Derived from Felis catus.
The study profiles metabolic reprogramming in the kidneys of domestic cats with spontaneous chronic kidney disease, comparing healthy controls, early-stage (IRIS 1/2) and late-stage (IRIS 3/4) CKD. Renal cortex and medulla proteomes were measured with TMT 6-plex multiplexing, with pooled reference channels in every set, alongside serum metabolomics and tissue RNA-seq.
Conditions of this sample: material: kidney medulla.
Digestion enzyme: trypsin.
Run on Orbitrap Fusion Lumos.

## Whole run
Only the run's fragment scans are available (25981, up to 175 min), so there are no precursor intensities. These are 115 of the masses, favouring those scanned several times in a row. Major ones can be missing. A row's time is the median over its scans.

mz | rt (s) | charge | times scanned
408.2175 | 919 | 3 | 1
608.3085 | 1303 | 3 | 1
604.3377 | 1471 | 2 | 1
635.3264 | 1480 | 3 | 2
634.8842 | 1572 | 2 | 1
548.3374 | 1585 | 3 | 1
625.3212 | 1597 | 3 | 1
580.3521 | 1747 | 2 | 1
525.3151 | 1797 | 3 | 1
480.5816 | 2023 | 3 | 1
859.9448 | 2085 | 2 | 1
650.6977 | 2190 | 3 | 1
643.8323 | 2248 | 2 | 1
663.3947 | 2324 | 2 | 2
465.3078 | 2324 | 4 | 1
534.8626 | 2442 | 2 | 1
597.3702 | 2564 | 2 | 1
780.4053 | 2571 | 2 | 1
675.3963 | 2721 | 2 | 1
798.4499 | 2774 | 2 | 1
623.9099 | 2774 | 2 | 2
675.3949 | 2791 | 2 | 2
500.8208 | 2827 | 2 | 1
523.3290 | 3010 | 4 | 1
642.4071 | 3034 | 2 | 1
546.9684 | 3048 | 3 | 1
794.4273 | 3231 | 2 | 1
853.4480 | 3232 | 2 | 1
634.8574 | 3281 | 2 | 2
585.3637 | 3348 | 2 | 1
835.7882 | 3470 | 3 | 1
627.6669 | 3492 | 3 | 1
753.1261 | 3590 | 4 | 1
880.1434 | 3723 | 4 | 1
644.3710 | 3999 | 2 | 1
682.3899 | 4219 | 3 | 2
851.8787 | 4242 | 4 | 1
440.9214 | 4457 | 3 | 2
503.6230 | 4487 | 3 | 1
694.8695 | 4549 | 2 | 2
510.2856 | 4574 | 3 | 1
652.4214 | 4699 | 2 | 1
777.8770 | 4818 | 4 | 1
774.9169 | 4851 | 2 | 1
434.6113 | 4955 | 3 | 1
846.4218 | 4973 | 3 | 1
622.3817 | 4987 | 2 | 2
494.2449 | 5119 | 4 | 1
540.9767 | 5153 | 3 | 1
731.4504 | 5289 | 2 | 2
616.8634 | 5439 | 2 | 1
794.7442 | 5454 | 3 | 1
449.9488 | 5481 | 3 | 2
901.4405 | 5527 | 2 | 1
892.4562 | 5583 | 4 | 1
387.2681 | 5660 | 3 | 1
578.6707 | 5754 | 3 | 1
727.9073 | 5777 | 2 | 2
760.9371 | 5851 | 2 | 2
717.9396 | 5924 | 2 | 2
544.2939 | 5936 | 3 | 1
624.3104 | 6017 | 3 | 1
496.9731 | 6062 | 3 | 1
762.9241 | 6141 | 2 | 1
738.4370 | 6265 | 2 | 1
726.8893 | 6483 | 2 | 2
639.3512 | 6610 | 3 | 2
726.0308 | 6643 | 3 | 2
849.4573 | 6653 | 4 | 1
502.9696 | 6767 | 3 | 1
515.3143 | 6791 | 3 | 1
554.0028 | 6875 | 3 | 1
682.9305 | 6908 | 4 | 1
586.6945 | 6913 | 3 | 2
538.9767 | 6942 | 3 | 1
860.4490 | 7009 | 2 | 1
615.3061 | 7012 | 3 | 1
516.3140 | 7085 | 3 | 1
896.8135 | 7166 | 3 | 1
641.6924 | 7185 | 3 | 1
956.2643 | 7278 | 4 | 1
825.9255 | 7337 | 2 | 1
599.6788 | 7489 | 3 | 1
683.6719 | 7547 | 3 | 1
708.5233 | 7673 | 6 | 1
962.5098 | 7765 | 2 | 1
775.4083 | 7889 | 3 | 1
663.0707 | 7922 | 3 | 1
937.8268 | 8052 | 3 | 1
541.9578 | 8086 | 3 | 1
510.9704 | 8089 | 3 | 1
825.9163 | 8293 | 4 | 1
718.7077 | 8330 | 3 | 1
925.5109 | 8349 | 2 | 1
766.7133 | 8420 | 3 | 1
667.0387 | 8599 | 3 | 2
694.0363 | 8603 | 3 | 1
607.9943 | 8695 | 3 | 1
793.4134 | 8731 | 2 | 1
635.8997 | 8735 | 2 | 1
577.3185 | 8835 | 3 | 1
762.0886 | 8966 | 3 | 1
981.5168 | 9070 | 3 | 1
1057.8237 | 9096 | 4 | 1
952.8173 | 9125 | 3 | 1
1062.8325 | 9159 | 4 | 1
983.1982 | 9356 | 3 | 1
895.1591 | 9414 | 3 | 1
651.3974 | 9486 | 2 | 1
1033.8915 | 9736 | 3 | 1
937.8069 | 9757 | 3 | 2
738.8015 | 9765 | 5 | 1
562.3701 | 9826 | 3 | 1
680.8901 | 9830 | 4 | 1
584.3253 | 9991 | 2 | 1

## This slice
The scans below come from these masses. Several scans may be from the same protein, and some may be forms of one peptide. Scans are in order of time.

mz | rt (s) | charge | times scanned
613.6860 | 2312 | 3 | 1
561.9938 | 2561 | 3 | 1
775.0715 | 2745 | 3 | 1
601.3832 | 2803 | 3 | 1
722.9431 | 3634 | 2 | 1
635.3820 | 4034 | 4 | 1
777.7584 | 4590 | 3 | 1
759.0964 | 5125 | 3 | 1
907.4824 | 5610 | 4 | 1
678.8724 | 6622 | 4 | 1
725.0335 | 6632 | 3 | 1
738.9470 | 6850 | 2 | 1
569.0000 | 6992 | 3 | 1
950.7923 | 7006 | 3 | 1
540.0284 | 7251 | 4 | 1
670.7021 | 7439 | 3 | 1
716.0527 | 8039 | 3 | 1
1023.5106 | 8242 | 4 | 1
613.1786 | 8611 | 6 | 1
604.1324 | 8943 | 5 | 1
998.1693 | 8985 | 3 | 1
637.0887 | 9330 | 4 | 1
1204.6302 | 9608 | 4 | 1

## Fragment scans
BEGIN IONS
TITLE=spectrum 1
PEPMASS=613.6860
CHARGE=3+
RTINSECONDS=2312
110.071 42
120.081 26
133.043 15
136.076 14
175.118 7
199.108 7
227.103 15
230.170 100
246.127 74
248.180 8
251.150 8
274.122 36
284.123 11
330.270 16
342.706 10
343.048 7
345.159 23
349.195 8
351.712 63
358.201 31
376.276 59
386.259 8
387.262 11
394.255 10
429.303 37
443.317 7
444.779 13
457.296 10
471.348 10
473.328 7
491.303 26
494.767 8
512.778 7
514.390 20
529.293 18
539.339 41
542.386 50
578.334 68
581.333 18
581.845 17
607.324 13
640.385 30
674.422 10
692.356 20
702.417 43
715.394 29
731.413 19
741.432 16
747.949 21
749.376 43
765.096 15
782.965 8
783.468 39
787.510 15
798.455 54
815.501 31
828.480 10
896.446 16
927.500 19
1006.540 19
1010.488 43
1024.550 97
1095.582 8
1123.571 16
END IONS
Match: C[Carbamidomethyl]LAK[TMT6plex]LPEGTTYK[TMT6plex]
Probability: 99%
From: Serotransferrin (TF, A0ABI7XZV6)
Fragment matches:
| m/z | ion |
|---|---|
| 133.043 | a1 |
| 136.076 | immonium Y |
| 199.108 | int(PE-CO) |
| 227.103 | int(PE) |
| 230.170 | tag ion |
| 246.127 | a2 |
| 274.122 | b2 |
| 284.123 | int(PEG) |
| 342.706 | b4-H2O^2+ |
| 345.159 | b3 |
| 351.712 | b4^2+ |
| 376.276 | y1 |
| 429.303 | int(AK[TMT6plex]) |
| 471.348 | int(K[TMT6plex]L) |
| 512.778 | y7^2+ |
| 539.339 | y2 |
| 542.386 | int(LAK[TMT6plex]) |
| 640.385 | y3 |
| 674.422 | a4 |
| 702.417 | b4 |
| 741.432 | y4 |
| 747.949 | y9^2+ |
| 783.468 | y10^2+ |
| 787.510 | a5 |
| 798.455 | y5 |
| 815.501 | b5 |
| 927.500 | y6 |
| 1006.540 | y7-H2O |
| 1024.550 | y7 |

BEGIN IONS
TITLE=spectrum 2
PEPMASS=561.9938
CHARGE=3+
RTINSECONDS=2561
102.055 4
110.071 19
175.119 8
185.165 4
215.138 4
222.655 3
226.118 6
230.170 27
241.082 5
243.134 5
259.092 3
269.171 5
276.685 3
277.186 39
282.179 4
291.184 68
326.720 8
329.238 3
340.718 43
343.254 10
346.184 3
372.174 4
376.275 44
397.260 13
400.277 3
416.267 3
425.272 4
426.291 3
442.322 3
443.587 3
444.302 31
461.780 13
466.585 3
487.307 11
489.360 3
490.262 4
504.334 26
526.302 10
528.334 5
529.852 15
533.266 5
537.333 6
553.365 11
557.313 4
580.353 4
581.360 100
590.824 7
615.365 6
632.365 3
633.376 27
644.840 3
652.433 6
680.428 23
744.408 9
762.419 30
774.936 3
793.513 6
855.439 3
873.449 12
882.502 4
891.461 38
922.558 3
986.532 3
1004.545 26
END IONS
Match: [TMT6plex]-LTHVLEEEQK[TMT6plex]
Probability: 99%
From: Ubiquinone biosynthesis protein (COQ9, A0ABI7VW95)
Fragment matches:
| m/z | ion |
|---|---|
| 102.055 | immonium E |
| 110.071 | immonium H |
| 215.138 | int(LE-CO) |
| 230.170 | tag ion |
| 241.082 | int(EE-H2O) |
| 243.134 | int(LE) |
| 259.092 | int(EE) |
| 282.179 | b3-H2O^2+ |
| 291.184 | b3^2+ |
| 340.718 | b4^2+ |
| 343.254 | b1 |
| 372.174 | int(LEE) |
| 376.275 | y1 |
| 397.260 | b5^2+ |
| 426.291 | b2-H2O |
| 444.302 | b2 |
| 461.780 | b6^2+ |
| 487.307 | y2-NH3 |
| 504.334 | y2 |
| 526.302 | b7^2+ |
| 553.365 | a3 |
| 581.360 | b3 |
| 590.824 | b8^2+ |
| 615.365 | y3-H2O |
| 633.376 | y3 |
| 652.433 | a4 |
| 680.428 | b4 |
| 744.408 | y4-H2O |
| 762.419 | y4 |
| 793.513 | b5 |
| 873.449 | y5-H2O |
| 891.461 | y5 |
| 922.558 | b6 |
| 986.532 | y6-H2O |
| 1004.545 | y6 |

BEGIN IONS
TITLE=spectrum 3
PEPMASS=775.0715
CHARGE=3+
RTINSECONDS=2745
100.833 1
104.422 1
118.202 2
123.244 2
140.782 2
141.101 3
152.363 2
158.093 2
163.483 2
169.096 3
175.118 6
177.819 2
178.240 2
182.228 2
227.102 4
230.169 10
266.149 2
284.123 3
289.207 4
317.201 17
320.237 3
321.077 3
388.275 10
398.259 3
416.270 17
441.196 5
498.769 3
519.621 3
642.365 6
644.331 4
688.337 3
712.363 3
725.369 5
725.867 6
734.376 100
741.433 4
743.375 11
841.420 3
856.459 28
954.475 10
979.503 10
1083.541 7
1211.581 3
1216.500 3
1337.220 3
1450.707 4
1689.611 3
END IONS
Match: [TMT6plex]-SVPEVDPAATMPRPQSQQR
Probability: 90%
From: Target of myb1 like 2 membrane trafficking protein (TOM1L2, A0ABI8AF28)
Fragment matches:
| m/z | ion |
|---|---|
| 141.101 | int(PA-CO) |
| 158.093 | y1-NH3 |
| 169.096 | int(PA) |
| 175.118 | y1 |
| 227.102 | int(PE) |
| 230.169 | tag ion |
| 284.123 | int(DPA) |
| 289.207 | a1 |
| 317.201 | b1 |
| 388.275 | a2 |
| 398.259 | b2-H2O |
| 416.270 | b2 |
| 441.196 | int(PEVD) |
| 498.769 | y8^2+ |
| 642.365 | b4 |
| 725.369 | y6-H2O |
| 725.867 | y13-NH3^2+ |
| 734.376 | y13^2+ |
| 741.433 | b5 |
| 743.375 | y6 |
| 841.420 | y15^2+ |
| 856.459 | b6 |
| 954.475 | y17^2+ |
| 979.503 | y8-NH3 |
| 1211.581 | y10-NH3 |
| 1450.707 | y13-NH3 |

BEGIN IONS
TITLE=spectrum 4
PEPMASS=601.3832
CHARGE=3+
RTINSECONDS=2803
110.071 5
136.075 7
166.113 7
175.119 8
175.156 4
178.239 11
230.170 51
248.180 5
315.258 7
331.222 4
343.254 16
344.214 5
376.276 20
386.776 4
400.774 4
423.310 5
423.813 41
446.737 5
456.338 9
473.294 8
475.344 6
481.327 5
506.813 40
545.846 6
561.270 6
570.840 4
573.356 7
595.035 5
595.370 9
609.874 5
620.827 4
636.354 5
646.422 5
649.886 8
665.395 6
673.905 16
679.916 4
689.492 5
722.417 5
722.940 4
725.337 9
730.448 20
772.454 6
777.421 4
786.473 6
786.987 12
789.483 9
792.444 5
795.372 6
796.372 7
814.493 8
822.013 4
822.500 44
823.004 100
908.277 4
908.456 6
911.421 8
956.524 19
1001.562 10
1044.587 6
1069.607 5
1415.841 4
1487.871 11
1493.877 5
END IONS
Match: [TMT6plex]-LIQQEDIK[TMT6plex]K[TMT6plex]
Probability: 99%
From: L-2-hydroxyglutarate dehydrogenase, mitochondrial (L2HGDH, A0ABI7WK43)
Fragment matches:
| m/z | ion |
|---|---|
| 230.170 | tag ion |
| 315.258 | a1 |
| 343.254 | b1 |
| 376.276 | y1 |
| 423.813 | y3^2+ |
| 456.338 | b2 |
| 481.327 | y4^2+ |
| 545.846 | y5^2+ |
| 609.874 | y6^2+ |
| 665.395 | y7-NH3^2+ |
| 673.905 | y7^2+ |
| 730.448 | y8^2+ |
| 956.524 | b6 |
| 1069.607 | b7 |

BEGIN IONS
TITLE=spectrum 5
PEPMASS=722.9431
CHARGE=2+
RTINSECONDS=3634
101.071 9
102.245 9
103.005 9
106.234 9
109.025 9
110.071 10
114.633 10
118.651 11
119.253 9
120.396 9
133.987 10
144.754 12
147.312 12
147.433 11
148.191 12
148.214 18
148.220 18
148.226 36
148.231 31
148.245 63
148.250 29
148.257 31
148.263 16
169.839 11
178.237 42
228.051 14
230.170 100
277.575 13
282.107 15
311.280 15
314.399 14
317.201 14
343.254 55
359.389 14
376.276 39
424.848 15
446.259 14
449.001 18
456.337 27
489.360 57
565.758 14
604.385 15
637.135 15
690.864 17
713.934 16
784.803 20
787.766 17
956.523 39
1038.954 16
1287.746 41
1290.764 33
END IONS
Relative to scan 4, this peptide measures about 357.26 Da lighter. The peaks in common include scan 4's b1, b2, b6 and y1.
Match: [TMT6plex]-LIQQEDIK[TMT6plex]
Probability: 95%
From: L-2-hydroxyglutarate dehydrogenase, mitochondrial (L2HGDH, A0ABI7WK43)
Fragment matches:
| m/z | ion |
|---|---|
| 101.071 | immonium Q |
| 230.170 | tag ion |
| 343.254 | b1 |
| 376.276 | y1 |
| 456.337 | b2 |
| 489.360 | y2 |
| 604.385 | y3 |
| 713.934 | p-H2O^2+ |
| 956.523 | b6 |

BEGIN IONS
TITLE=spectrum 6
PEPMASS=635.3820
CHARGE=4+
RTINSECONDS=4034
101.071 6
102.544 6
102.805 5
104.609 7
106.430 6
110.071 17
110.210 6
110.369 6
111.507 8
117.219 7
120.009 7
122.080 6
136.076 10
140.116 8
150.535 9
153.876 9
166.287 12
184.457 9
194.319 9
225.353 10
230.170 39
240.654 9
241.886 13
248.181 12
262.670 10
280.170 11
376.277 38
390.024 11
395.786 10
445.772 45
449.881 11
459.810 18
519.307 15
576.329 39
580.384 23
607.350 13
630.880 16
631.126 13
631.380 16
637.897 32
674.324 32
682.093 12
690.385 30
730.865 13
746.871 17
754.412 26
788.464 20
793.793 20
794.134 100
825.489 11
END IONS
Match: [TMT6plex]-K[TMT6plex]TSDFNLDQLQGK[TMT6plex]K[TMT6plex]
Probability: 99%
From: Serotransferrin (TF, A0ABI7XZV6)
Fragment matches:
| m/z | ion |
|---|---|
| 101.071 | immonium Q |
| 230.170 | tag ion |
| 376.277 | y1 |
| 395.786 | y3^2+ |
| 445.772 | b4^2+ |
| 459.810 | y4^2+ |
| 519.307 | b5^2+ |
| 576.329 | b6^2+ |
| 580.384 | y6^2+ |
| 630.880 | p-H2O^4+ |
| 631.126 | p-NH3^4+ |
| 631.380 | p-NH3^4+ isotope |
| 637.897 | y7^2+ |
| 690.385 | b8^2+ |
| 754.412 | b9^2+ |

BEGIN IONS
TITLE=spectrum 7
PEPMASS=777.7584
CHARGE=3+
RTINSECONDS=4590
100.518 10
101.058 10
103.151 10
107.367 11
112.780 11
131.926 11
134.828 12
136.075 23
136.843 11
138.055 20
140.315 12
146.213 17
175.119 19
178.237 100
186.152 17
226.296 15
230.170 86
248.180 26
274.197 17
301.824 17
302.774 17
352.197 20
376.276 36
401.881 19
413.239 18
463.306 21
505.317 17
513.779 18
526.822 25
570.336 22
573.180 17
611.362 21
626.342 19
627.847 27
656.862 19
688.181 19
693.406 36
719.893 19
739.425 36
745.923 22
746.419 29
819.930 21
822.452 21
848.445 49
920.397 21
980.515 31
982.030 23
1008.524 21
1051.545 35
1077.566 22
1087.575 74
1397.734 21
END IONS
Match: [TMT6plex]-AADRLPNLSSPSAEGPLGPPR
Probability: 90%
From: Target of myb1 membrane trafficking protein (TOM1, A0ABI7Z3R3)
Fragment matches:
| m/z | ion |
|---|---|
| 175.119 | y1 |
| 230.170 | tag ion |
| 352.197 | y3-NH3 |
| 626.342 | b4-NH3 |
| 627.847 | b10^2+ |
| 693.406 | y7 |
| 719.893 | b12^2+ |
| 739.425 | b5-NH3 |
| 746.419 | b13-H2O^2+ |
| 819.930 | b14^2+ |
| 822.452 | y8 |
| 848.445 | b15^2+ |
| 980.515 | y10 |
| 982.030 | b18^2+ |
| 1077.566 | y11 |

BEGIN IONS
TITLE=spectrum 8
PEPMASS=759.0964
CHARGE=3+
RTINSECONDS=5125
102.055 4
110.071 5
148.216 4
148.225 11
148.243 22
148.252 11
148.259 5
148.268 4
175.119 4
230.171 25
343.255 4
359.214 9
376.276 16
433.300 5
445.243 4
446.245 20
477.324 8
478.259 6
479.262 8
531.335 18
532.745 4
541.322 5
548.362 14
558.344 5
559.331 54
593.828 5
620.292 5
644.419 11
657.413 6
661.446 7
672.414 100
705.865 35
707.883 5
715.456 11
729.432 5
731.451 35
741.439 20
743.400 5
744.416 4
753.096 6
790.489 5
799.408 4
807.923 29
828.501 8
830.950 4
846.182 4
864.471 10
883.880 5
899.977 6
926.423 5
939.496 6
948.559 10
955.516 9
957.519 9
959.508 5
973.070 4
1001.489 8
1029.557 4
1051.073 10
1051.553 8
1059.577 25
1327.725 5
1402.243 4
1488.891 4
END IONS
Match: [TMT6plex]-TC[Carbamidomethyl]ELREPVLSAEIATK[TMT6plex]
Probability: 99%
From: ethanolamine kinase (CHKB, A0ABI7Z9S7)
Fragment matches:
| m/z | ion |
|---|---|
| 102.055 | immonium E |
| 230.171 | tag ion |
| 376.276 | y1 |
| 445.243 | b5^2+ |
| 477.324 | y2 |
| 531.335 | y3-NH3 |
| 548.362 | y3 |
| 620.292 | b3 |
| 644.419 | y4-NH3 |
| 661.446 | y4 |
| 707.883 | b10^2+ |
| 743.400 | b11^2+ |
| 753.096 | p-H2O^3+ |
| 790.489 | y5 |
| 799.408 | b12-NH3^2+ |
| 807.923 | b12^2+ |
| 828.501 | y13^2+ |
| 864.471 | b13^2+ |
| 899.977 | b14^2+ |
| 948.559 | y7 |
| 1001.489 | b6-NH3 |
| 1327.725 | b9 |

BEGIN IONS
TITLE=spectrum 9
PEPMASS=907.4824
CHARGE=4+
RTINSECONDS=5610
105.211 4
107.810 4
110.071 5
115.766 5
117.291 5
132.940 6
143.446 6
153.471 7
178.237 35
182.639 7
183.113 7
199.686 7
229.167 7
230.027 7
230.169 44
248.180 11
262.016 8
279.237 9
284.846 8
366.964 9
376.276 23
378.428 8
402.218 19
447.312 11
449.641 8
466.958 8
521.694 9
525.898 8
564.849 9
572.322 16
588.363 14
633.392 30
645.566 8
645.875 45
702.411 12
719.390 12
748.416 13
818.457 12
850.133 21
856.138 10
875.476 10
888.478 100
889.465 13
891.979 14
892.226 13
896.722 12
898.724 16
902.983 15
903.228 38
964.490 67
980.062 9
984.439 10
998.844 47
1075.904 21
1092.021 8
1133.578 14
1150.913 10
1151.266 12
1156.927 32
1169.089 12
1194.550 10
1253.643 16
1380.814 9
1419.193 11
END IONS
Match: [TMT6plex]-GDVAFVK[TMT6plex]DQTVK[TMT6plex]ENTGGNN[Deamidated]SEDWAK[TMT6plex]
Probability: 55%
Close rivals: [TMT6plex]-GDVAFVK[TMT6plex]DQTVK[TMT6plex]EN[Deamidated]TGGNNSEDWAK[TMT6plex] - 25%; [TMT6plex]-GDVAFVK[TMT6plex]DQTVK[TMT6plex]ENTGGN[Deamidated]NSEDWAK[TMT6plex] - 10%
From: Serotransferrin (TF, A0ABI7XZV6)
Fragment matches, taking the likeliest candidate:
| m/z | ion |
|---|---|
| 230.169 | tag ion |
| 376.276 | y1 |
| 402.218 | b2 |
| 447.312 | y2 |
| 572.322 | b4 |
| 588.363 | b7^2+ |
| 633.392 | y3 |
| 645.875 | b8^2+ |
| 702.411 | b13^3+ |
| 719.390 | b5 |
| 748.416 | y4 |
| 818.457 | b6 |
| 850.133 | b18^3+ |
| 888.478 | b19^3+ |
| 902.983 | p-H2O^4+ |
| 903.228 | p-NH3^4+ |
| 964.490 | y6 |
| 998.844 | b22^3+ |
| 1075.904 | y23^3+ |
| 1169.089 | y17^2+ |

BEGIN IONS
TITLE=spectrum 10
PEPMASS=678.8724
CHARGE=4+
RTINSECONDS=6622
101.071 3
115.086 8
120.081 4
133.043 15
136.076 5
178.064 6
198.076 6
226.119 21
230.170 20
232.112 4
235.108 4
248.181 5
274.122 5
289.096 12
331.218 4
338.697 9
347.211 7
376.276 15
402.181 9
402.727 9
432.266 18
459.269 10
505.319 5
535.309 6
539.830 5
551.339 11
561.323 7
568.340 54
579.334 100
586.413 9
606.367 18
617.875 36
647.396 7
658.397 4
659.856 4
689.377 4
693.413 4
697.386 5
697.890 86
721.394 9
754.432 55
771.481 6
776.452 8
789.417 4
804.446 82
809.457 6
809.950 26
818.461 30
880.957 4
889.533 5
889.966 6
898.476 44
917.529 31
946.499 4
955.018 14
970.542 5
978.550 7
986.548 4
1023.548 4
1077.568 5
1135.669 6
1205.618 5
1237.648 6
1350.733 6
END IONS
Match: [TMT6plex]-TTFPQLC[Carbamidomethyl]QLC[Carbamidomethyl]VGK[TMT6plex]DTEK[TMT6plex]
Probability: 99%
From: Serotransferrin (TF, A0ABI7XZV6)
Fragment matches:
| m/z | ion |
|---|---|
| 101.071 | immonium Q |
| 120.081 | immonium F |
| 133.043 | immonium C(cam) |
| 226.119 | int(PQ) |
| 230.170 | tag ion |
| 274.122 | int(LC[Carbamidomethyl]) |
| 289.096 | int(C[Carbamidomethyl]Q) |
| 331.218 | b1 |
| 376.276 | y1 |
| 402.181 | int(QLC[Carbamidomethyl]) |
| 432.266 | b2 |
| 505.319 | y2 |
| 539.830 | y5^2+ |
| 551.339 | a3 |
| 561.323 | b3-H2O |
| 568.340 | y6^2+ |
| 579.334 | b3 |
| 606.367 | y3 |
| 617.875 | y7^2+ |
| 689.377 | y8-NH3^2+ |
| 697.890 | y8^2+ |
| 721.394 | y4 |
| 754.432 | y9^2+ |
| 776.452 | a5 |
| 804.446 | b5 |
| 809.457 | y10-H2O^2+ |
| 809.950 | y10-NH3^2+ |
| 818.461 | y10^2+ |
| 889.533 | a6 |
| 889.966 | y11-NH3^2+ |
| 898.476 | y11^2+ |
| 917.529 | b6 |
| 946.499 | y12-NH3^2+ |
| 955.018 | y12^2+ |
| 1077.568 | b7 |
| 1135.669 | y6 |
| 1205.618 | b8 |

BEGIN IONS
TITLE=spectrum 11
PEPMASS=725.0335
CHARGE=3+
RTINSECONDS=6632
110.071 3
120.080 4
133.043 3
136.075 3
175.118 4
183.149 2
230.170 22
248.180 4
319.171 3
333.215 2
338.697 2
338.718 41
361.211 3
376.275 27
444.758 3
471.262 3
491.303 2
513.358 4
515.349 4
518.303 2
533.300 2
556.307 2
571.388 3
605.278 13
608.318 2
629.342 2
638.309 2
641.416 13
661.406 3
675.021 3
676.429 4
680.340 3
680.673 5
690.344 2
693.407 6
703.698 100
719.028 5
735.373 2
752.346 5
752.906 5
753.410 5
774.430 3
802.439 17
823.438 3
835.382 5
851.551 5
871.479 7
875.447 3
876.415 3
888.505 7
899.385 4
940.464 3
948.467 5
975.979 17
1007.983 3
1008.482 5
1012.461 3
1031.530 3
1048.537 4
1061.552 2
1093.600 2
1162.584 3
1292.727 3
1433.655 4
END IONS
Match: [TMT6plex]-MEDFM[Oxidation]LLC[Carbamidomethyl]PDGSRK[TMT6plex]
Probability: 99%
From: Serotransferrin (TF, A0ABI7XZV6)
Fragment matches:
| m/z | ion |
|---|---|
| 120.080 | immonium F |
| 133.043 | immonium C(cam) |
| 230.170 | tag ion |
| 333.215 | a1 |
| 338.718 | y4^2+ |
| 361.211 | b1 |
| 376.275 | y1 |
| 444.758 | y6^2+ |
| 515.349 | y2-NH3 |
| 605.278 | b3 |
| 629.342 | y9-NH3^2+ |
| 676.429 | y4 |
| 703.698 | p-CH4SO^3+ |
| 719.028 | p-H2O^3+ |
| 752.346 | b4 |
| 774.430 | y5-NH3 |
| 835.382 | b5-CH4SO |
| 871.479 | y6-NH3 |
| 888.505 | y6 |
| 899.385 | b5 |
| 948.467 | b6-CH4SO |
| 1012.461 | b6 |
| 1048.537 | y7 |
| 1061.552 | b7-CH4SO |
| 1433.655 | b10-CH4SO |

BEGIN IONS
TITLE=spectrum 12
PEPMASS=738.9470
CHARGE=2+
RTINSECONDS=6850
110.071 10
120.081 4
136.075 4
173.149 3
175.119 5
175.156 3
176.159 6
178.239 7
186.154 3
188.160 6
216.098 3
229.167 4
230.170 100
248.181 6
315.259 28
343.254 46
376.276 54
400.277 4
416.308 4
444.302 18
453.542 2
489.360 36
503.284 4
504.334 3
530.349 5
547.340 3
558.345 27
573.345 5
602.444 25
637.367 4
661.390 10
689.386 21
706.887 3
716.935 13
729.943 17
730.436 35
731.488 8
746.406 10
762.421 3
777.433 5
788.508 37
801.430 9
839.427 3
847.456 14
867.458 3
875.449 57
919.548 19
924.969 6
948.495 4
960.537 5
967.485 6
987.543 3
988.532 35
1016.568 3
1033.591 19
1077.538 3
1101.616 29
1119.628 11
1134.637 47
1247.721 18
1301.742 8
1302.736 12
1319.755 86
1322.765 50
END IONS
Match: [TMT6plex]-LTNMGEILK[TMT6plex]
Probability: 99%
From: 2-iminobutanoate/2-iminopropanoate deaminase (A0ABI7YKF6)
Fragment matches:
| m/z | ion |
|---|---|
| 216.098 | int(TN) |
| 230.170 | tag ion |
| 315.259 | a1 |
| 343.254 | b1 |
| 376.276 | y1 |
| 416.308 | a2 |
| 444.302 | b2 |
| 489.360 | y2 |
| 530.349 | a3 |
| 558.345 | b3 |
| 602.444 | y3 |
| 661.390 | a4 |
| 689.386 | b4 |
| 729.943 | p-H2O^2+ |
| 730.436 | p-NH3^2+ |
| 731.488 | y4 |
| 746.406 | b5 |
| 788.508 | y5 |
| 847.456 | a6 |
| 875.449 | b6 |
| 919.548 | y6 |
| 960.537 | a7 |
| 988.532 | b7 |
| 1016.568 | y7-NH3 |
| 1033.591 | y7 |
| 1101.616 | b8 |
| 1134.637 | y8 |

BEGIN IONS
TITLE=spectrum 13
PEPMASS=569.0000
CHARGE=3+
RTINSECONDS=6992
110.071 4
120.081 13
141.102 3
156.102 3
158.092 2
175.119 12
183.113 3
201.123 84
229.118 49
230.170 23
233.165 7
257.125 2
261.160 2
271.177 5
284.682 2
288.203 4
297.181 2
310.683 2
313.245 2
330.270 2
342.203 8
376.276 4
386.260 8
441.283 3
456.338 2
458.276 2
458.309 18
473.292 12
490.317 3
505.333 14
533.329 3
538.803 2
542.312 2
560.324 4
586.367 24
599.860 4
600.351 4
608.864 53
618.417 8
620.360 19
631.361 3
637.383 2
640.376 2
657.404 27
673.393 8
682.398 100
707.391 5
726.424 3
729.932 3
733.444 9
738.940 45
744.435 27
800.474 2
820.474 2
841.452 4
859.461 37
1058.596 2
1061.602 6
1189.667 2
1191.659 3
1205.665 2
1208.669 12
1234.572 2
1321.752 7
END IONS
Match: DLLFK[TMT6plex]DSAQGLLR
Probability: 99%
From: Serotransferrin (TF, A0ABI7XZV6)
Fragment matches:
| m/z | ion |
|---|---|
| 120.081 | immonium F |
| 158.092 | y1-NH3 |
| 175.119 | y1 |
| 201.123 | a2 |
| 229.118 | b2 |
| 230.170 | tag ion |
| 233.165 | int(LF-CO) |
| 257.125 | int(AQG) |
| 261.160 | int(LF) |
| 271.177 | y2-NH3 |
| 288.203 | y2 |
| 342.203 | b3 |
| 441.283 | y4-NH3 |
| 458.309 | y4 |
| 473.292 | int(K[TMT6plex]D) |
| 505.333 | int(FK[TMT6plex]) |
| 542.312 | int(K[TMT6plex]DS-H2O) |
| 560.324 | int(K[TMT6plex]DS) |
| 586.367 | y5 |
| 599.860 | y9-H2O^2+ |
| 600.351 | y9-NH3^2+ |
| 608.864 | y9^2+ |
| 618.417 | int(LFK[TMT6plex]) |
| 620.360 | int(FK[TMT6plex]D) |
| 631.361 | int(K[TMT6plex]DSA) |
| 640.376 | y6-NH3 |
| 657.404 | y6 |
| 673.393 | y10-H2O^2+ |
| 682.398 | y10^2+ |
| 707.391 | int(FK[TMT6plex]DS) |
| 726.424 | y7-H2O |
| 729.932 | y11-H2O^2+ |
| 733.444 | int(LFK[TMT6plex]D) |
| 738.940 | y11^2+ |
| 744.435 | y7 |
| 841.452 | y8-H2O |
| 859.461 | y8 |

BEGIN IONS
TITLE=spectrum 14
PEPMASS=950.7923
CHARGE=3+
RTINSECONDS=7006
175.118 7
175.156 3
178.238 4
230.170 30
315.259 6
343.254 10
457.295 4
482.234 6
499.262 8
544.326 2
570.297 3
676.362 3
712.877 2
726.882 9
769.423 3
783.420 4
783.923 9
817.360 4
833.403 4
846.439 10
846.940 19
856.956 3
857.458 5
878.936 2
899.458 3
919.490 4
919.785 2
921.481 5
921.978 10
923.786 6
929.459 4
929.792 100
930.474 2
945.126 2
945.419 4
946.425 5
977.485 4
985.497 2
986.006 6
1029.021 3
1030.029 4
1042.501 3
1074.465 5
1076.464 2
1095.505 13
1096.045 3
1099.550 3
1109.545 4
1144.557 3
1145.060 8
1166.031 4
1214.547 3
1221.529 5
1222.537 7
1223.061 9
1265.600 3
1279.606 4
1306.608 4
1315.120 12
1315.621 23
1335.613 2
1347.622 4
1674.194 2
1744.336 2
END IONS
Match: [TMT6plex]-INSC[Carbamidomethyl]EFDK[TMT6plex]IFEQSC[Carbamidomethyl]APGSM[Oxidation]R
Probability: 99%
From: Serotransferrin (TF, A0ABI7XZV6)
Fragment matches:
| m/z | ion |
|---|---|
| 175.118 | y1 |
| 230.170 | tag ion |
| 315.259 | a1 |
| 343.254 | b1 |
| 457.295 | b2 |
| 499.262 | y5-CH4SO |
| 544.326 | b3 |
| 570.297 | y6-CH4SO |
| 726.882 | b8^2+ |
| 783.420 | b9^2+ |
| 817.360 | y8-CH4SO |
| 833.403 | b5 |
| 856.956 | b10^2+ |
| 857.458 | b10^2+ isotope |
| 921.481 | b11^2+ |
| 921.978 | b11^2+ isotope |
| 929.459 | p-CH4SO^3+ |
| 945.126 | p-NH3^3+ |
| 945.419 | y9-CH4SO |
| 985.497 | b12^2+ |
| 1029.021 | b13^2+ |
| 1074.465 | y10-CH4SO |
| 1095.505 | b7 |
| 1144.557 | b15^2+ |
| 1221.529 | y11-CH4SO |
| 1222.537 | y11-CH4SO isotope |

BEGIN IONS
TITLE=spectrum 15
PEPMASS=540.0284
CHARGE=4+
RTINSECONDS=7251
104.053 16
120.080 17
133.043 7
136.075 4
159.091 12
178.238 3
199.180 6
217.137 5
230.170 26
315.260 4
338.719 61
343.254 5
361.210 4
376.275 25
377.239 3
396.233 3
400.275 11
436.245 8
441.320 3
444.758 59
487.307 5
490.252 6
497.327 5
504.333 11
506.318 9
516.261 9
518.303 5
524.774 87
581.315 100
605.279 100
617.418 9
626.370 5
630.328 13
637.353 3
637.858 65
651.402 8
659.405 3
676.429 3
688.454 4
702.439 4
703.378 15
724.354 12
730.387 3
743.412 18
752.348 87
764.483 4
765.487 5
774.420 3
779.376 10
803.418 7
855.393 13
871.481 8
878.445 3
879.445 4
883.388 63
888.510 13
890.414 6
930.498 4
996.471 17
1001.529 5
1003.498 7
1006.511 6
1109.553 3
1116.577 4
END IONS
Against scan 11, the neutral mass is about 15.99 Da lighter. Shared peaks include that scan's b1, b3, b4, y1, y4, y4^2+, y6 and y6^2+. Shifted by that mass: scan 11's b5 to 883.388, b6 to 996.471.
Match: [TMT6plex]-MEDFMLLC[Carbamidomethyl]PDGSRK[TMT6plex]
Probability: 99%
From: Serotransferrin (TF, A0ABI7XZV6)
Fragment matches:
| m/z | ion |
|---|---|
| 104.053 | immonium M |
| 120.080 | immonium F |
| 133.043 | immonium C(cam) |
| 230.170 | tag ion |
| 338.719 | y4^2+ |
| 361.210 | b1 |
| 376.275 | y1 |
| 396.233 | y5^2+ |
| 436.245 | y6-NH3^2+ |
| 444.758 | y6^2+ |
| 490.252 | b2 |
| 516.261 | y7-NH3^2+ |
| 524.774 | y7^2+ |
| 581.315 | y8^2+ |
| 605.279 | b3 |
| 637.858 | y9^2+ |
| 659.405 | y4-NH3 |
| 676.429 | y4 |
| 703.378 | y10^2+ |
| 724.354 | a4 |
| 752.348 | b4 |
| 855.393 | a5 |
| 871.481 | y6-NH3 |
| 883.388 | b5 |
| 888.510 | y6 |
| 996.471 | b6 |
| 1109.553 | b7 |

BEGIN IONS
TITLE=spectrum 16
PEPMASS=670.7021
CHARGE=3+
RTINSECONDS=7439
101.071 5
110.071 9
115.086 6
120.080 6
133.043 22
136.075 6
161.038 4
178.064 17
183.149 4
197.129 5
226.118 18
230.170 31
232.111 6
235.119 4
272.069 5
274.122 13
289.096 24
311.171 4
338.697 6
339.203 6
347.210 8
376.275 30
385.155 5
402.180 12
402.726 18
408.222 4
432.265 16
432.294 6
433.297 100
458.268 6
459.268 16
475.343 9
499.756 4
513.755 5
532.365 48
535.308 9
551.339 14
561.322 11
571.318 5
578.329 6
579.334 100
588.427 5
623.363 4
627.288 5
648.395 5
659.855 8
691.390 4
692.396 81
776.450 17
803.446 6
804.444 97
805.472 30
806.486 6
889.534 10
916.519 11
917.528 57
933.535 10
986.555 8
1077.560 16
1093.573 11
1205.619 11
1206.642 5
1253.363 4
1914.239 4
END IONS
Compared with scan 10, this peptide measures about 702.38 Da lighter. The peaks in common include scan 10's b2, b3, b5, b6, b7, b8 and y1. Shifted by that mass: that scan's y6 to 433.297 (y2 here).
Match: [TMT6plex]-TTFPQLC[Carbamidomethyl]QLC[Carbamidomethyl]VGK[TMT6plex]
Probability: 99%
From: Serotransferrin (TF, A0ABI7XZV6)
Fragment matches:
| m/z | ion |
|---|---|
| 101.071 | immonium Q |
| 120.080 | immonium F |
| 133.043 | immonium C(cam) |
| 226.118 | int(PQ) |
| 230.170 | tag ion |
| 274.122 | int(LC[Carbamidomethyl]) |
| 289.096 | int(C[Carbamidomethyl]Q) |
| 339.203 | int(PQL) |
| 376.275 | y1 |
| 402.180 | int(QLC[Carbamidomethyl]) |
| 432.265 | b2 |
| 433.297 | y2 |
| 532.365 | y3 |
| 551.339 | a3 |
| 561.322 | b3-H2O |
| 579.334 | b3 |
| 627.288 | int(PQLC[Carbamidomethyl]Q) |
| 692.396 | y4 |
| 776.450 | a5 |
| 804.444 | b5 |
| 805.472 | y5 |
| 889.534 | a6 |
| 916.519 | y6-NH3 |
| 917.528 | b6 |
| 933.535 | y6 |
| 1077.560 | b7 |
| 1093.573 | y7 |
| 1205.619 | b8 |
| 1206.642 | y8 |

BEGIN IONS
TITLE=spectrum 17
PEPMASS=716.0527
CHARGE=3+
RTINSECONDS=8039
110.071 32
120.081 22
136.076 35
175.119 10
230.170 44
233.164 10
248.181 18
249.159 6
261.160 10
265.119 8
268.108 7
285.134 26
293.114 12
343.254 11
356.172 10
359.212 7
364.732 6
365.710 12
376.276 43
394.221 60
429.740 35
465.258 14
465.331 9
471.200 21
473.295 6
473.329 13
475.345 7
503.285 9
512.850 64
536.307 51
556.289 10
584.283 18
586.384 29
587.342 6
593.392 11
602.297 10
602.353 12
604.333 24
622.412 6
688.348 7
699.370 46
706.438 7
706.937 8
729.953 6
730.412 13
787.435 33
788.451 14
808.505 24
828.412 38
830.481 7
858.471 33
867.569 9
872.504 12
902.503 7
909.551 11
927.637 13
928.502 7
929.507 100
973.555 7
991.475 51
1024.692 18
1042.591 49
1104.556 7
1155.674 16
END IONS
Match: [TMT6plex]-LC[Carbamidomethyl]VQGAALIYEYC[Carbamidomethyl]K[TMT6plex]
Probability: 99%
From: L-2-hydroxyglutarate dehydrogenase, mitochondrial (L2HGDH, A0ABI7WK43)
Fragment matches:
| m/z | ion |
|---|---|
| 136.076 | immonium Y |
| 230.170 | tag ion |
| 265.119 | int(YE-CO) |
| 293.114 | int(YE) |
| 343.254 | b1 |
| 376.276 | y1 |
| 503.285 | b2 |
| 536.307 | y2 |
| 602.353 | b3 |
| 699.370 | y3 |
| 730.412 | b4 |
| 787.435 | b5 |
| 828.412 | y4 |
| 830.481 | a6 |
| 858.471 | b6 |
| 929.507 | b7 |
| 991.475 | y5 |
| 1042.591 | b8 |
| 1104.556 | y6 |
| 1155.674 | b9 |
Probably co-isolated: [TMT6plex]-SVGMIAGGTGITPM[Oxidation]LQVIR [z=3] - y1 175.119, b3 473.295, b4 604.333, b6 788.451, y7 872.504, b8 902.503, y8 973.555

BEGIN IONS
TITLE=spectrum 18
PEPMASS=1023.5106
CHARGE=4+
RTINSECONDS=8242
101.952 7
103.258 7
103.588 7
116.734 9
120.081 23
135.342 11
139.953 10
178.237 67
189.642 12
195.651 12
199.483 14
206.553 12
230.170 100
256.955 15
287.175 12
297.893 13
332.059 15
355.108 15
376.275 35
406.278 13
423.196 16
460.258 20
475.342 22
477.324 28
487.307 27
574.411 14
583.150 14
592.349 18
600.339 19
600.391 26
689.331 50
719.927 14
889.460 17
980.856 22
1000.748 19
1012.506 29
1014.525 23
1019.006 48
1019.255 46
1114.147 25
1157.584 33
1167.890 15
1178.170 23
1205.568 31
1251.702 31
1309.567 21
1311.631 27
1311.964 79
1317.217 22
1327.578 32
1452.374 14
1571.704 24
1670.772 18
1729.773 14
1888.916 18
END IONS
Match: [TMT6plex]-TENDC[Carbamidomethyl]SSQFC[Carbamidomethyl]MFQSETK[TMT6plex]DLLFK[TMT6plex]DDTK[TMT6plex]
Probability: 90%
From: Serotransferrin (TF, A0ABI7XZV6)
Fragment matches:
| m/z | ion |
|---|---|
| 120.081 | immonium F |
| 230.170 | tag ion |
| 376.275 | y1 |
| 460.258 | b2 |
| 477.324 | y2 |
| 592.349 | y3 |
| 689.331 | b4 |
| 980.856 | y18^3+ |
| 1019.006 | p-H2O^4+ |
| 1019.255 | p-NH3^4+ |
| 1114.147 | y13^2+ |
| 1178.170 | y14^2+ |
| 1205.568 | b24^3+ |
| 1251.702 | y15^2+ |
| 1317.217 | y16^2+ |
| 1327.578 | b18^2+ |

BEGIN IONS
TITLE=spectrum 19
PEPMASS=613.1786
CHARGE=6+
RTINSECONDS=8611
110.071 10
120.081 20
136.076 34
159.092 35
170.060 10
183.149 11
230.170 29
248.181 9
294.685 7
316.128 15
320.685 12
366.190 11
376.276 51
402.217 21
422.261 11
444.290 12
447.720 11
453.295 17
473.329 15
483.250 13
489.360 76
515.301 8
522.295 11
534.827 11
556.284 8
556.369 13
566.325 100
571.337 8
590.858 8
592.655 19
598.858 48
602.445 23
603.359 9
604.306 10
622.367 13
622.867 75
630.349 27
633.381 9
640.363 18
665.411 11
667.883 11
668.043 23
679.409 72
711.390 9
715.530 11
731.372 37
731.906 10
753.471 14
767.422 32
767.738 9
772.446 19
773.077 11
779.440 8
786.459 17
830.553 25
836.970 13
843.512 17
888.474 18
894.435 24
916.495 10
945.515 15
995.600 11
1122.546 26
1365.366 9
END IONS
Match: [TMT6plex]-SVGGK[TMT6plex]EDLIWELLNQAQEHYGK[TMT6plex]DK[TMT6plex]
Probability: 99%
From: Serotransferrin (TF, A0ABI7XZV6)
Fragment matches:
| m/z | ion |
|---|---|
| 110.071 | immonium H |
| 136.076 | immonium Y |
| 159.092 | immonium W |
| 230.170 | tag ion |
| 316.128 | int(WE) |
| 376.276 | y1 |
| 444.290 | b5^2+ |
| 453.295 | y4^2+ |
| 534.827 | y5^2+ |
| 566.325 | b7^2+ |
| 592.655 | y11^3+ |
| 603.359 | y6^2+ |
| 622.867 | b8^2+ |
| 630.349 | y12^3+ |
| 667.883 | y7^2+ |
| 668.043 | y13^3+ |
| 679.409 | b9^2+ |
| 731.906 | y8^2+ |
| 767.422 | y9^2+ |
| 772.446 | b10^2+ |
| 773.077 | y15^3+ |
| 830.553 | y3-H2O |
| 836.970 | b11^2+ |
| 888.474 | y11^2+ |

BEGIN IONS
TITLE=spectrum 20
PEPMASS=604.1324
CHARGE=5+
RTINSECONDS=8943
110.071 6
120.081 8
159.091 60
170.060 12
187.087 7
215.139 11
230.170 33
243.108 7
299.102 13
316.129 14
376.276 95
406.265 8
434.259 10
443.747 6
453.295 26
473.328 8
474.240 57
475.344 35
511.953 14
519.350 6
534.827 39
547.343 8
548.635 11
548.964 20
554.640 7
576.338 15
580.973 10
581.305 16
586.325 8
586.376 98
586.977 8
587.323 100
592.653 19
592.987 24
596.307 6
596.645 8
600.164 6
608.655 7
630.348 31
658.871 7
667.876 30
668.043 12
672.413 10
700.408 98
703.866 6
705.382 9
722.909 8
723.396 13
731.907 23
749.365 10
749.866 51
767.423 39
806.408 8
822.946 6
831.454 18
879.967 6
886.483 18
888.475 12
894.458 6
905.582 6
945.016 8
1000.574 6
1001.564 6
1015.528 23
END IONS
Against scan 19, the neutral mass is about 657.40 Da lighter. Shared peaks include scan 19's y5^2+, y7^2+, y8^2+, y9^2+, y11^2+, y11^3+, y12^3+ and y13^3+.
Match: [TMT6plex]-EDLIWELLNQAQEHYGK[TMT6plex]DK[TMT6plex]
Probability: 99%
From: Serotransferrin (TF, A0ABI7XZV6)
Fragment matches:
| m/z | ion |
|---|---|
| 110.071 | immonium H |
| 159.091 | immonium W |
| 230.170 | tag ion |
| 243.108 | int(NQ) |
| 316.129 | int(WE) |
| 376.276 | y1 |
| 453.295 | y4^2+ |
| 474.240 | b2 |
| 511.953 | y9^3+ |
| 534.827 | y5^2+ |
| 554.640 | y10^3+ |
| 587.323 | b3 |
| 592.653 | y11^3+ |
| 592.987 | y11^3+ isotope |
| 630.348 | y12^3+ |
| 658.871 | y7-H2O^2+ |
| 667.876 | y7^2+ |
| 668.043 | y13^3+ |
| 672.413 | a4 |
| 700.408 | b4 |
| 723.396 | y8-NH3^2+ |
| 731.907 | y8^2+ |
| 767.423 | y9^2+ |
| 822.946 | y10-NH3^2+ |
| 831.454 | y10^2+ |
| 879.967 | y11-NH3^2+ |
| 886.483 | b5 |
| 888.475 | y11^2+ |
| 905.582 | y4 |
| 945.016 | y12^2+ |
| 1001.564 | y13^2+ |
| 1015.528 | b6 |

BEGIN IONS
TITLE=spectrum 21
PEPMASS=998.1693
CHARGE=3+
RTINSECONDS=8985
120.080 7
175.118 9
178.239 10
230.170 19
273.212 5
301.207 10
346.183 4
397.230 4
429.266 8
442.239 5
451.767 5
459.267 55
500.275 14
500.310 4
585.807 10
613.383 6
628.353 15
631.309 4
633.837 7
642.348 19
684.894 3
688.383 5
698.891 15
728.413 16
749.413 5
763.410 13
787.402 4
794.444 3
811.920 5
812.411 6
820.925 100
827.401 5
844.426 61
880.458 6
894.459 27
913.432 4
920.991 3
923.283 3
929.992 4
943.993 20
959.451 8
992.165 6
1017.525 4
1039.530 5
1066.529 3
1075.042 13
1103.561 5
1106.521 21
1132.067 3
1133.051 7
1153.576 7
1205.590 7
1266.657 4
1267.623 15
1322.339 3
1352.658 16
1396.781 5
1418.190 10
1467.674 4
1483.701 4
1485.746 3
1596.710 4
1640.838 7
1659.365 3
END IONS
Match: [TMT6plex]-AQALDRDGNLIEDFVFDGGVGDIGNR
Probability: 99%
From: L-2-hydroxyglutarate dehydrogenase, mitochondrial (L2HGDH, A0ABI7WK43)
Fragment matches:
| m/z | ion |
|---|---|
| 120.080 | immonium F |
| 175.118 | y1 |
| 230.170 | tag ion |
| 273.212 | a1 |
| 301.207 | b1 |
| 346.183 | y3 |
| 429.266 | b2 |
| 442.239 | y4-NH3 |
| 459.267 | y4 |
| 500.275 | b7^2+ |
| 585.807 | b9^2+ |
| 613.383 | b4 |
| 631.309 | y6 |
| 633.837 | b10-NH3^2+ |
| 642.348 | b10^2+ |
| 698.891 | b11^2+ |
| 728.413 | b5 |
| 763.410 | b12^2+ |
| 787.402 | y8 |
| 811.920 | b13-H2O^2+ |
| 812.411 | b13-NH3^2+ |
| 820.925 | b13^2+ |
| 827.401 | y9-NH3 |
| 844.426 | y9 |
| 894.459 | b14^2+ |
| 943.993 | b15^2+ |
| 959.451 | y10 |
| 992.165 | p-H2O^3+ |
| 1017.525 | b16^2+ |
| 1039.530 | b8-NH3 |
| 1066.529 | b17-NH3^2+ |
| 1075.042 | b17^2+ |
| 1103.561 | b18^2+ |
| 1106.521 | y11 |
| 1132.067 | b19^2+ |
| 1133.051 | y21^2+ |
| 1153.576 | b9-NH3 |
| 1205.590 | y12 |
| 1266.657 | b10-NH3 |
| 1267.623 | b22^2+ |
| 1352.658 | y13 |
| 1396.781 | b11 |
| 1467.674 | y14 |
| 1640.838 | b13 |

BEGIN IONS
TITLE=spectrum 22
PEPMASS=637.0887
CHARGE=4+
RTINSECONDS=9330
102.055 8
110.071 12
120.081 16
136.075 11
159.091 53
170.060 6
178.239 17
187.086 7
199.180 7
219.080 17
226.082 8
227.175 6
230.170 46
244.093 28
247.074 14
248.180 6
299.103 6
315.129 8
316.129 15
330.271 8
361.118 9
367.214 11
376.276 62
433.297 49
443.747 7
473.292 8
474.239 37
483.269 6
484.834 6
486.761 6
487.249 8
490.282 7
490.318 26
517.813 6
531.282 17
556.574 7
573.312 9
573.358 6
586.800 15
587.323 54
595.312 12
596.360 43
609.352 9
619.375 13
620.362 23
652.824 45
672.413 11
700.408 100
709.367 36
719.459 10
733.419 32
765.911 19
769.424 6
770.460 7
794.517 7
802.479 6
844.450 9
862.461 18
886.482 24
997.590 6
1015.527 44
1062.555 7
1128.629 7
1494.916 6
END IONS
Compared with scan 20, this peptide measures about 471.30 Da lighter. Recurring here: that scan's b2, b3, b4, b5, b6 and y1. Moved by the same mass, divided by the ion's charge: that scan's y11^2+ to 652.824 (y9^2+ here), y12^2+ to 709.367 (y10^2+ here), y13^2+ to 765.911 (y11^2+ here).
Match: [TMT6plex]-EDLIWELLN[Deamidated]QAQEHYGK[TMT6plex]
Probability: 98%
From: Serotransferrin (TF, A0ABI7XZV6)
Fragment matches:
| m/z | ion |
|---|---|
| 102.055 | immonium E |
| 110.071 | immonium H |
| 136.075 | immonium Y |
| 159.091 | immonium W |
| 199.180 | int(LI-CO) |
| 227.175 | int(LI) |
| 230.170 | tag ion |
| 244.093 | int(N[Deamidated]Q) |
| 315.129 | int(N[Deamidated]QA) |
| 316.129 | int(WE) |
| 367.214 | y4^2+ |
| 376.276 | y1 |
| 433.297 | y2 |
| 474.239 | b2 |
| 486.761 | y6-H2O^2+ |
| 487.249 | y6-NH3^2+ |
| 531.282 | y7^2+ |
| 586.800 | y8-NH3^2+ |
| 587.323 | b3 |
| 595.312 | y8^2+ |
| 596.360 | y3 |
| 652.824 | y9^2+ |
| 672.413 | a4 |
| 700.408 | b4 |
| 709.367 | y10^2+ |
| 733.419 | y4 |
| 765.911 | y11^2+ |
| 844.450 | y5-H2O |
| 862.461 | y5 |
| 886.482 | b5 |
| 1015.527 | b6 |

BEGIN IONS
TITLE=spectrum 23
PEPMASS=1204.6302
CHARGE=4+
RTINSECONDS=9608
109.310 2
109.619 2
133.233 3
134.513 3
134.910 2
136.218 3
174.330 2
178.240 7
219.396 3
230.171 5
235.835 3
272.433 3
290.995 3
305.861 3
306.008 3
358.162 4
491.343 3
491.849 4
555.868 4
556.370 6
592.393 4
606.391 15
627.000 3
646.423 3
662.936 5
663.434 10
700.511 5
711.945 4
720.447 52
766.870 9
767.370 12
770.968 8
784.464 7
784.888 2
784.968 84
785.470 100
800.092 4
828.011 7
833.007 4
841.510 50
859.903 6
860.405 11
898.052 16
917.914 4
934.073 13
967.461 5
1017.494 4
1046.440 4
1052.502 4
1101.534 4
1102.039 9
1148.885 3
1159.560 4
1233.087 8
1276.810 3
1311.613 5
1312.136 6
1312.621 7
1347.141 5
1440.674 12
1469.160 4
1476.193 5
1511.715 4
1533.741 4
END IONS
Match: [TMT6plex]-LK[TMT6plex]PALETLDELLAAGEAGTFDVAVVDADK[TMT6plex]ENC[Carbamidomethyl]AAYYER
Probability: 90%
From: Catechol-O-methyltransferase domain containing 1 (COMTD1, A0ABI7ZHH1)
Fragment matches:
| m/z | ion |
|---|---|
| 230.171 | tag ion |
| 358.162 | int(LDE) |
| 491.343 | b5^2+ |
| 555.868 | b6^2+ |
| 556.370 | b6^2+ isotope |
| 606.391 | b7^2+ |
| 662.936 | b8^2+ |
| 700.511 | b2 |
| 720.447 | b9^2+ |
| 766.870 | y10^2+ |
| 767.370 | y10^2+ isotope |
| 784.968 | b10^2+ |
| 785.470 | b10^2+ isotope |
| 841.510 | b11^2+ |
| 859.903 | y12^2+ |
| 860.405 | y12^2+ isotope |
| 898.052 | b12^2+ |
| 1046.440 | y8 |
| 1101.534 | y17^2+ |
| 1102.039 | y17^2+ isotope |
| 1311.613 | y21^2+ |
| 1347.141 | y22^2+ |

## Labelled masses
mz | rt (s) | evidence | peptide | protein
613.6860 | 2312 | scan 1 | C[Carbamidomethyl]LAK[TMT6plex]LPEGTTYK[TMT6plex] | Serotransferrin (A0ABI7XZV6)
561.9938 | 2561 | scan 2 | [TMT6plex]-LTHVLEEEQK[TMT6plex] | COQ9
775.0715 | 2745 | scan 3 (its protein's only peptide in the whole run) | [TMT6plex]-SVPEVDPAATMPRPQSQQR | TOM1L2 (rests on one peptide)
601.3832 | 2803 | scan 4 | [TMT6plex]-LIQQEDIK[TMT6plex]K[TMT6plex] | L2HGDH
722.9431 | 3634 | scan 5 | [TMT6plex]-LIQQEDIK[TMT6plex] | L2HGDH
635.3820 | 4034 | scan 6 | [TMT6plex]-K[TMT6plex]TSDFNLDQLQGK[TMT6plex]K[TMT6plex] | Serotransferrin (A0ABI7XZV6)
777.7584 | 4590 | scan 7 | [TMT6plex]-AADRLPNLSSPSAEGPLGPPR | TOM1
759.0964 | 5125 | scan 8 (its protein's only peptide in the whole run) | [TMT6plex]-TC[Carbamidomethyl]ELREPVLSAEIATK[TMT6plex] | CHKB (rests on one peptide)
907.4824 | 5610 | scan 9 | [TMT6plex]-GDVAFVK[TMT6plex]DQTVK[TMT6plex]ENTGGNN[Deamidated]SEDWAK[TMT6plex] (site uncertain) | Serotransferrin (A0ABI7XZV6)
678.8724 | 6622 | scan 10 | [TMT6plex]-TTFPQLC[Carbamidomethyl]QLC[Carbamidomethyl]VGK[TMT6plex]DTEK[TMT6plex] | Serotransferrin (A0ABI7XZV6)
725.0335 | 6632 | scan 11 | [TMT6plex]-MEDFM[Oxidation]LLC[Carbamidomethyl]PDGSRK[TMT6plex] | Serotransferrin (A0ABI7XZV6)
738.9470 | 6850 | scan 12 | [TMT6plex]-LTNMGEILK[TMT6plex] | 2-iminobutanoate/2-iminopropanoate deaminase (A0ABI7YKF6)
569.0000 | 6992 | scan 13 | DLLFK[TMT6plex]DSAQGLLR | Serotransferrin (A0ABI7XZV6)
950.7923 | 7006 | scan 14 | [TMT6plex]-INSC[Carbamidomethyl]EFDK[TMT6plex]IFEQSC[Carbamidomethyl]APGSM[Oxidation]R | Serotransferrin (A0ABI7XZV6)
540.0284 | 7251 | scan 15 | [TMT6plex]-MEDFMLLC[Carbamidomethyl]PDGSRK[TMT6plex] | Serotransferrin (A0ABI7XZV6)
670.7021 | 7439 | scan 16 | [TMT6plex]-TTFPQLC[Carbamidomethyl]QLC[Carbamidomethyl]VGK[TMT6plex] | Serotransferrin (A0ABI7XZV6)
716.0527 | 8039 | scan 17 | [TMT6plex]-LC[Carbamidomethyl]VQGAALIYEYC[Carbamidomethyl]K[TMT6plex] | L2HGDH
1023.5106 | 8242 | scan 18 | [TMT6plex]-TENDC[Carbamidomethyl]SSQFC[Carbamidomethyl]MFQSETK[TMT6plex]DLLFK[TMT6plex]DDTK[TMT6plex] | Serotransferrin (A0ABI7XZV6)
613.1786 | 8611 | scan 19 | [TMT6plex]-SVGGK[TMT6plex]EDLIWELLNQAQEHYGK[TMT6plex]DK[TMT6plex] | Serotransferrin (A0ABI7XZV6)
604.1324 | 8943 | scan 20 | [TMT6plex]-EDLIWELLNQAQEHYGK[TMT6plex]DK[TMT6plex] | Serotransferrin (A0ABI7XZV6)
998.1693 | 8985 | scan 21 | [TMT6plex]-AQALDRDGNLIEDFVFDGGVGDIGNR | L2HGDH
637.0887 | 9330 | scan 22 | [TMT6plex]-EDLIWELLN[Deamidated]QAQEHYGK[TMT6plex] | Serotransferrin (A0ABI7XZV6)
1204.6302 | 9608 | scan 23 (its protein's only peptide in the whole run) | [TMT6plex]-LK[TMT6plex]PALETLDELLAAGEAGTFDVAVVDADK[TMT6plex]ENC[Carbamidomethyl]AAYYER | COMTD1 (rests on one peptide)

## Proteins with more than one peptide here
- Scans 1, 6, 9, 10, 11, 13, 14, 15, 16, 18, 19, 20 and 22: 12 peptides of Serotransferrin (TF, A0ABI7XZV6). These scans cover residues 122-135, 184-200, 279-302, 316-328, 497-516, 557-581, 585-598 and 640-677 of its 708 residues.
- Scans 4, 5, 17 and 21: 4 peptides of L-2-hydroxyglutarate dehydrogenase, mitochondrial (L2HGDH, A0ABI7WK43). These scans cover residues 118-131, 172-180 and 412-437 of its 469 residues.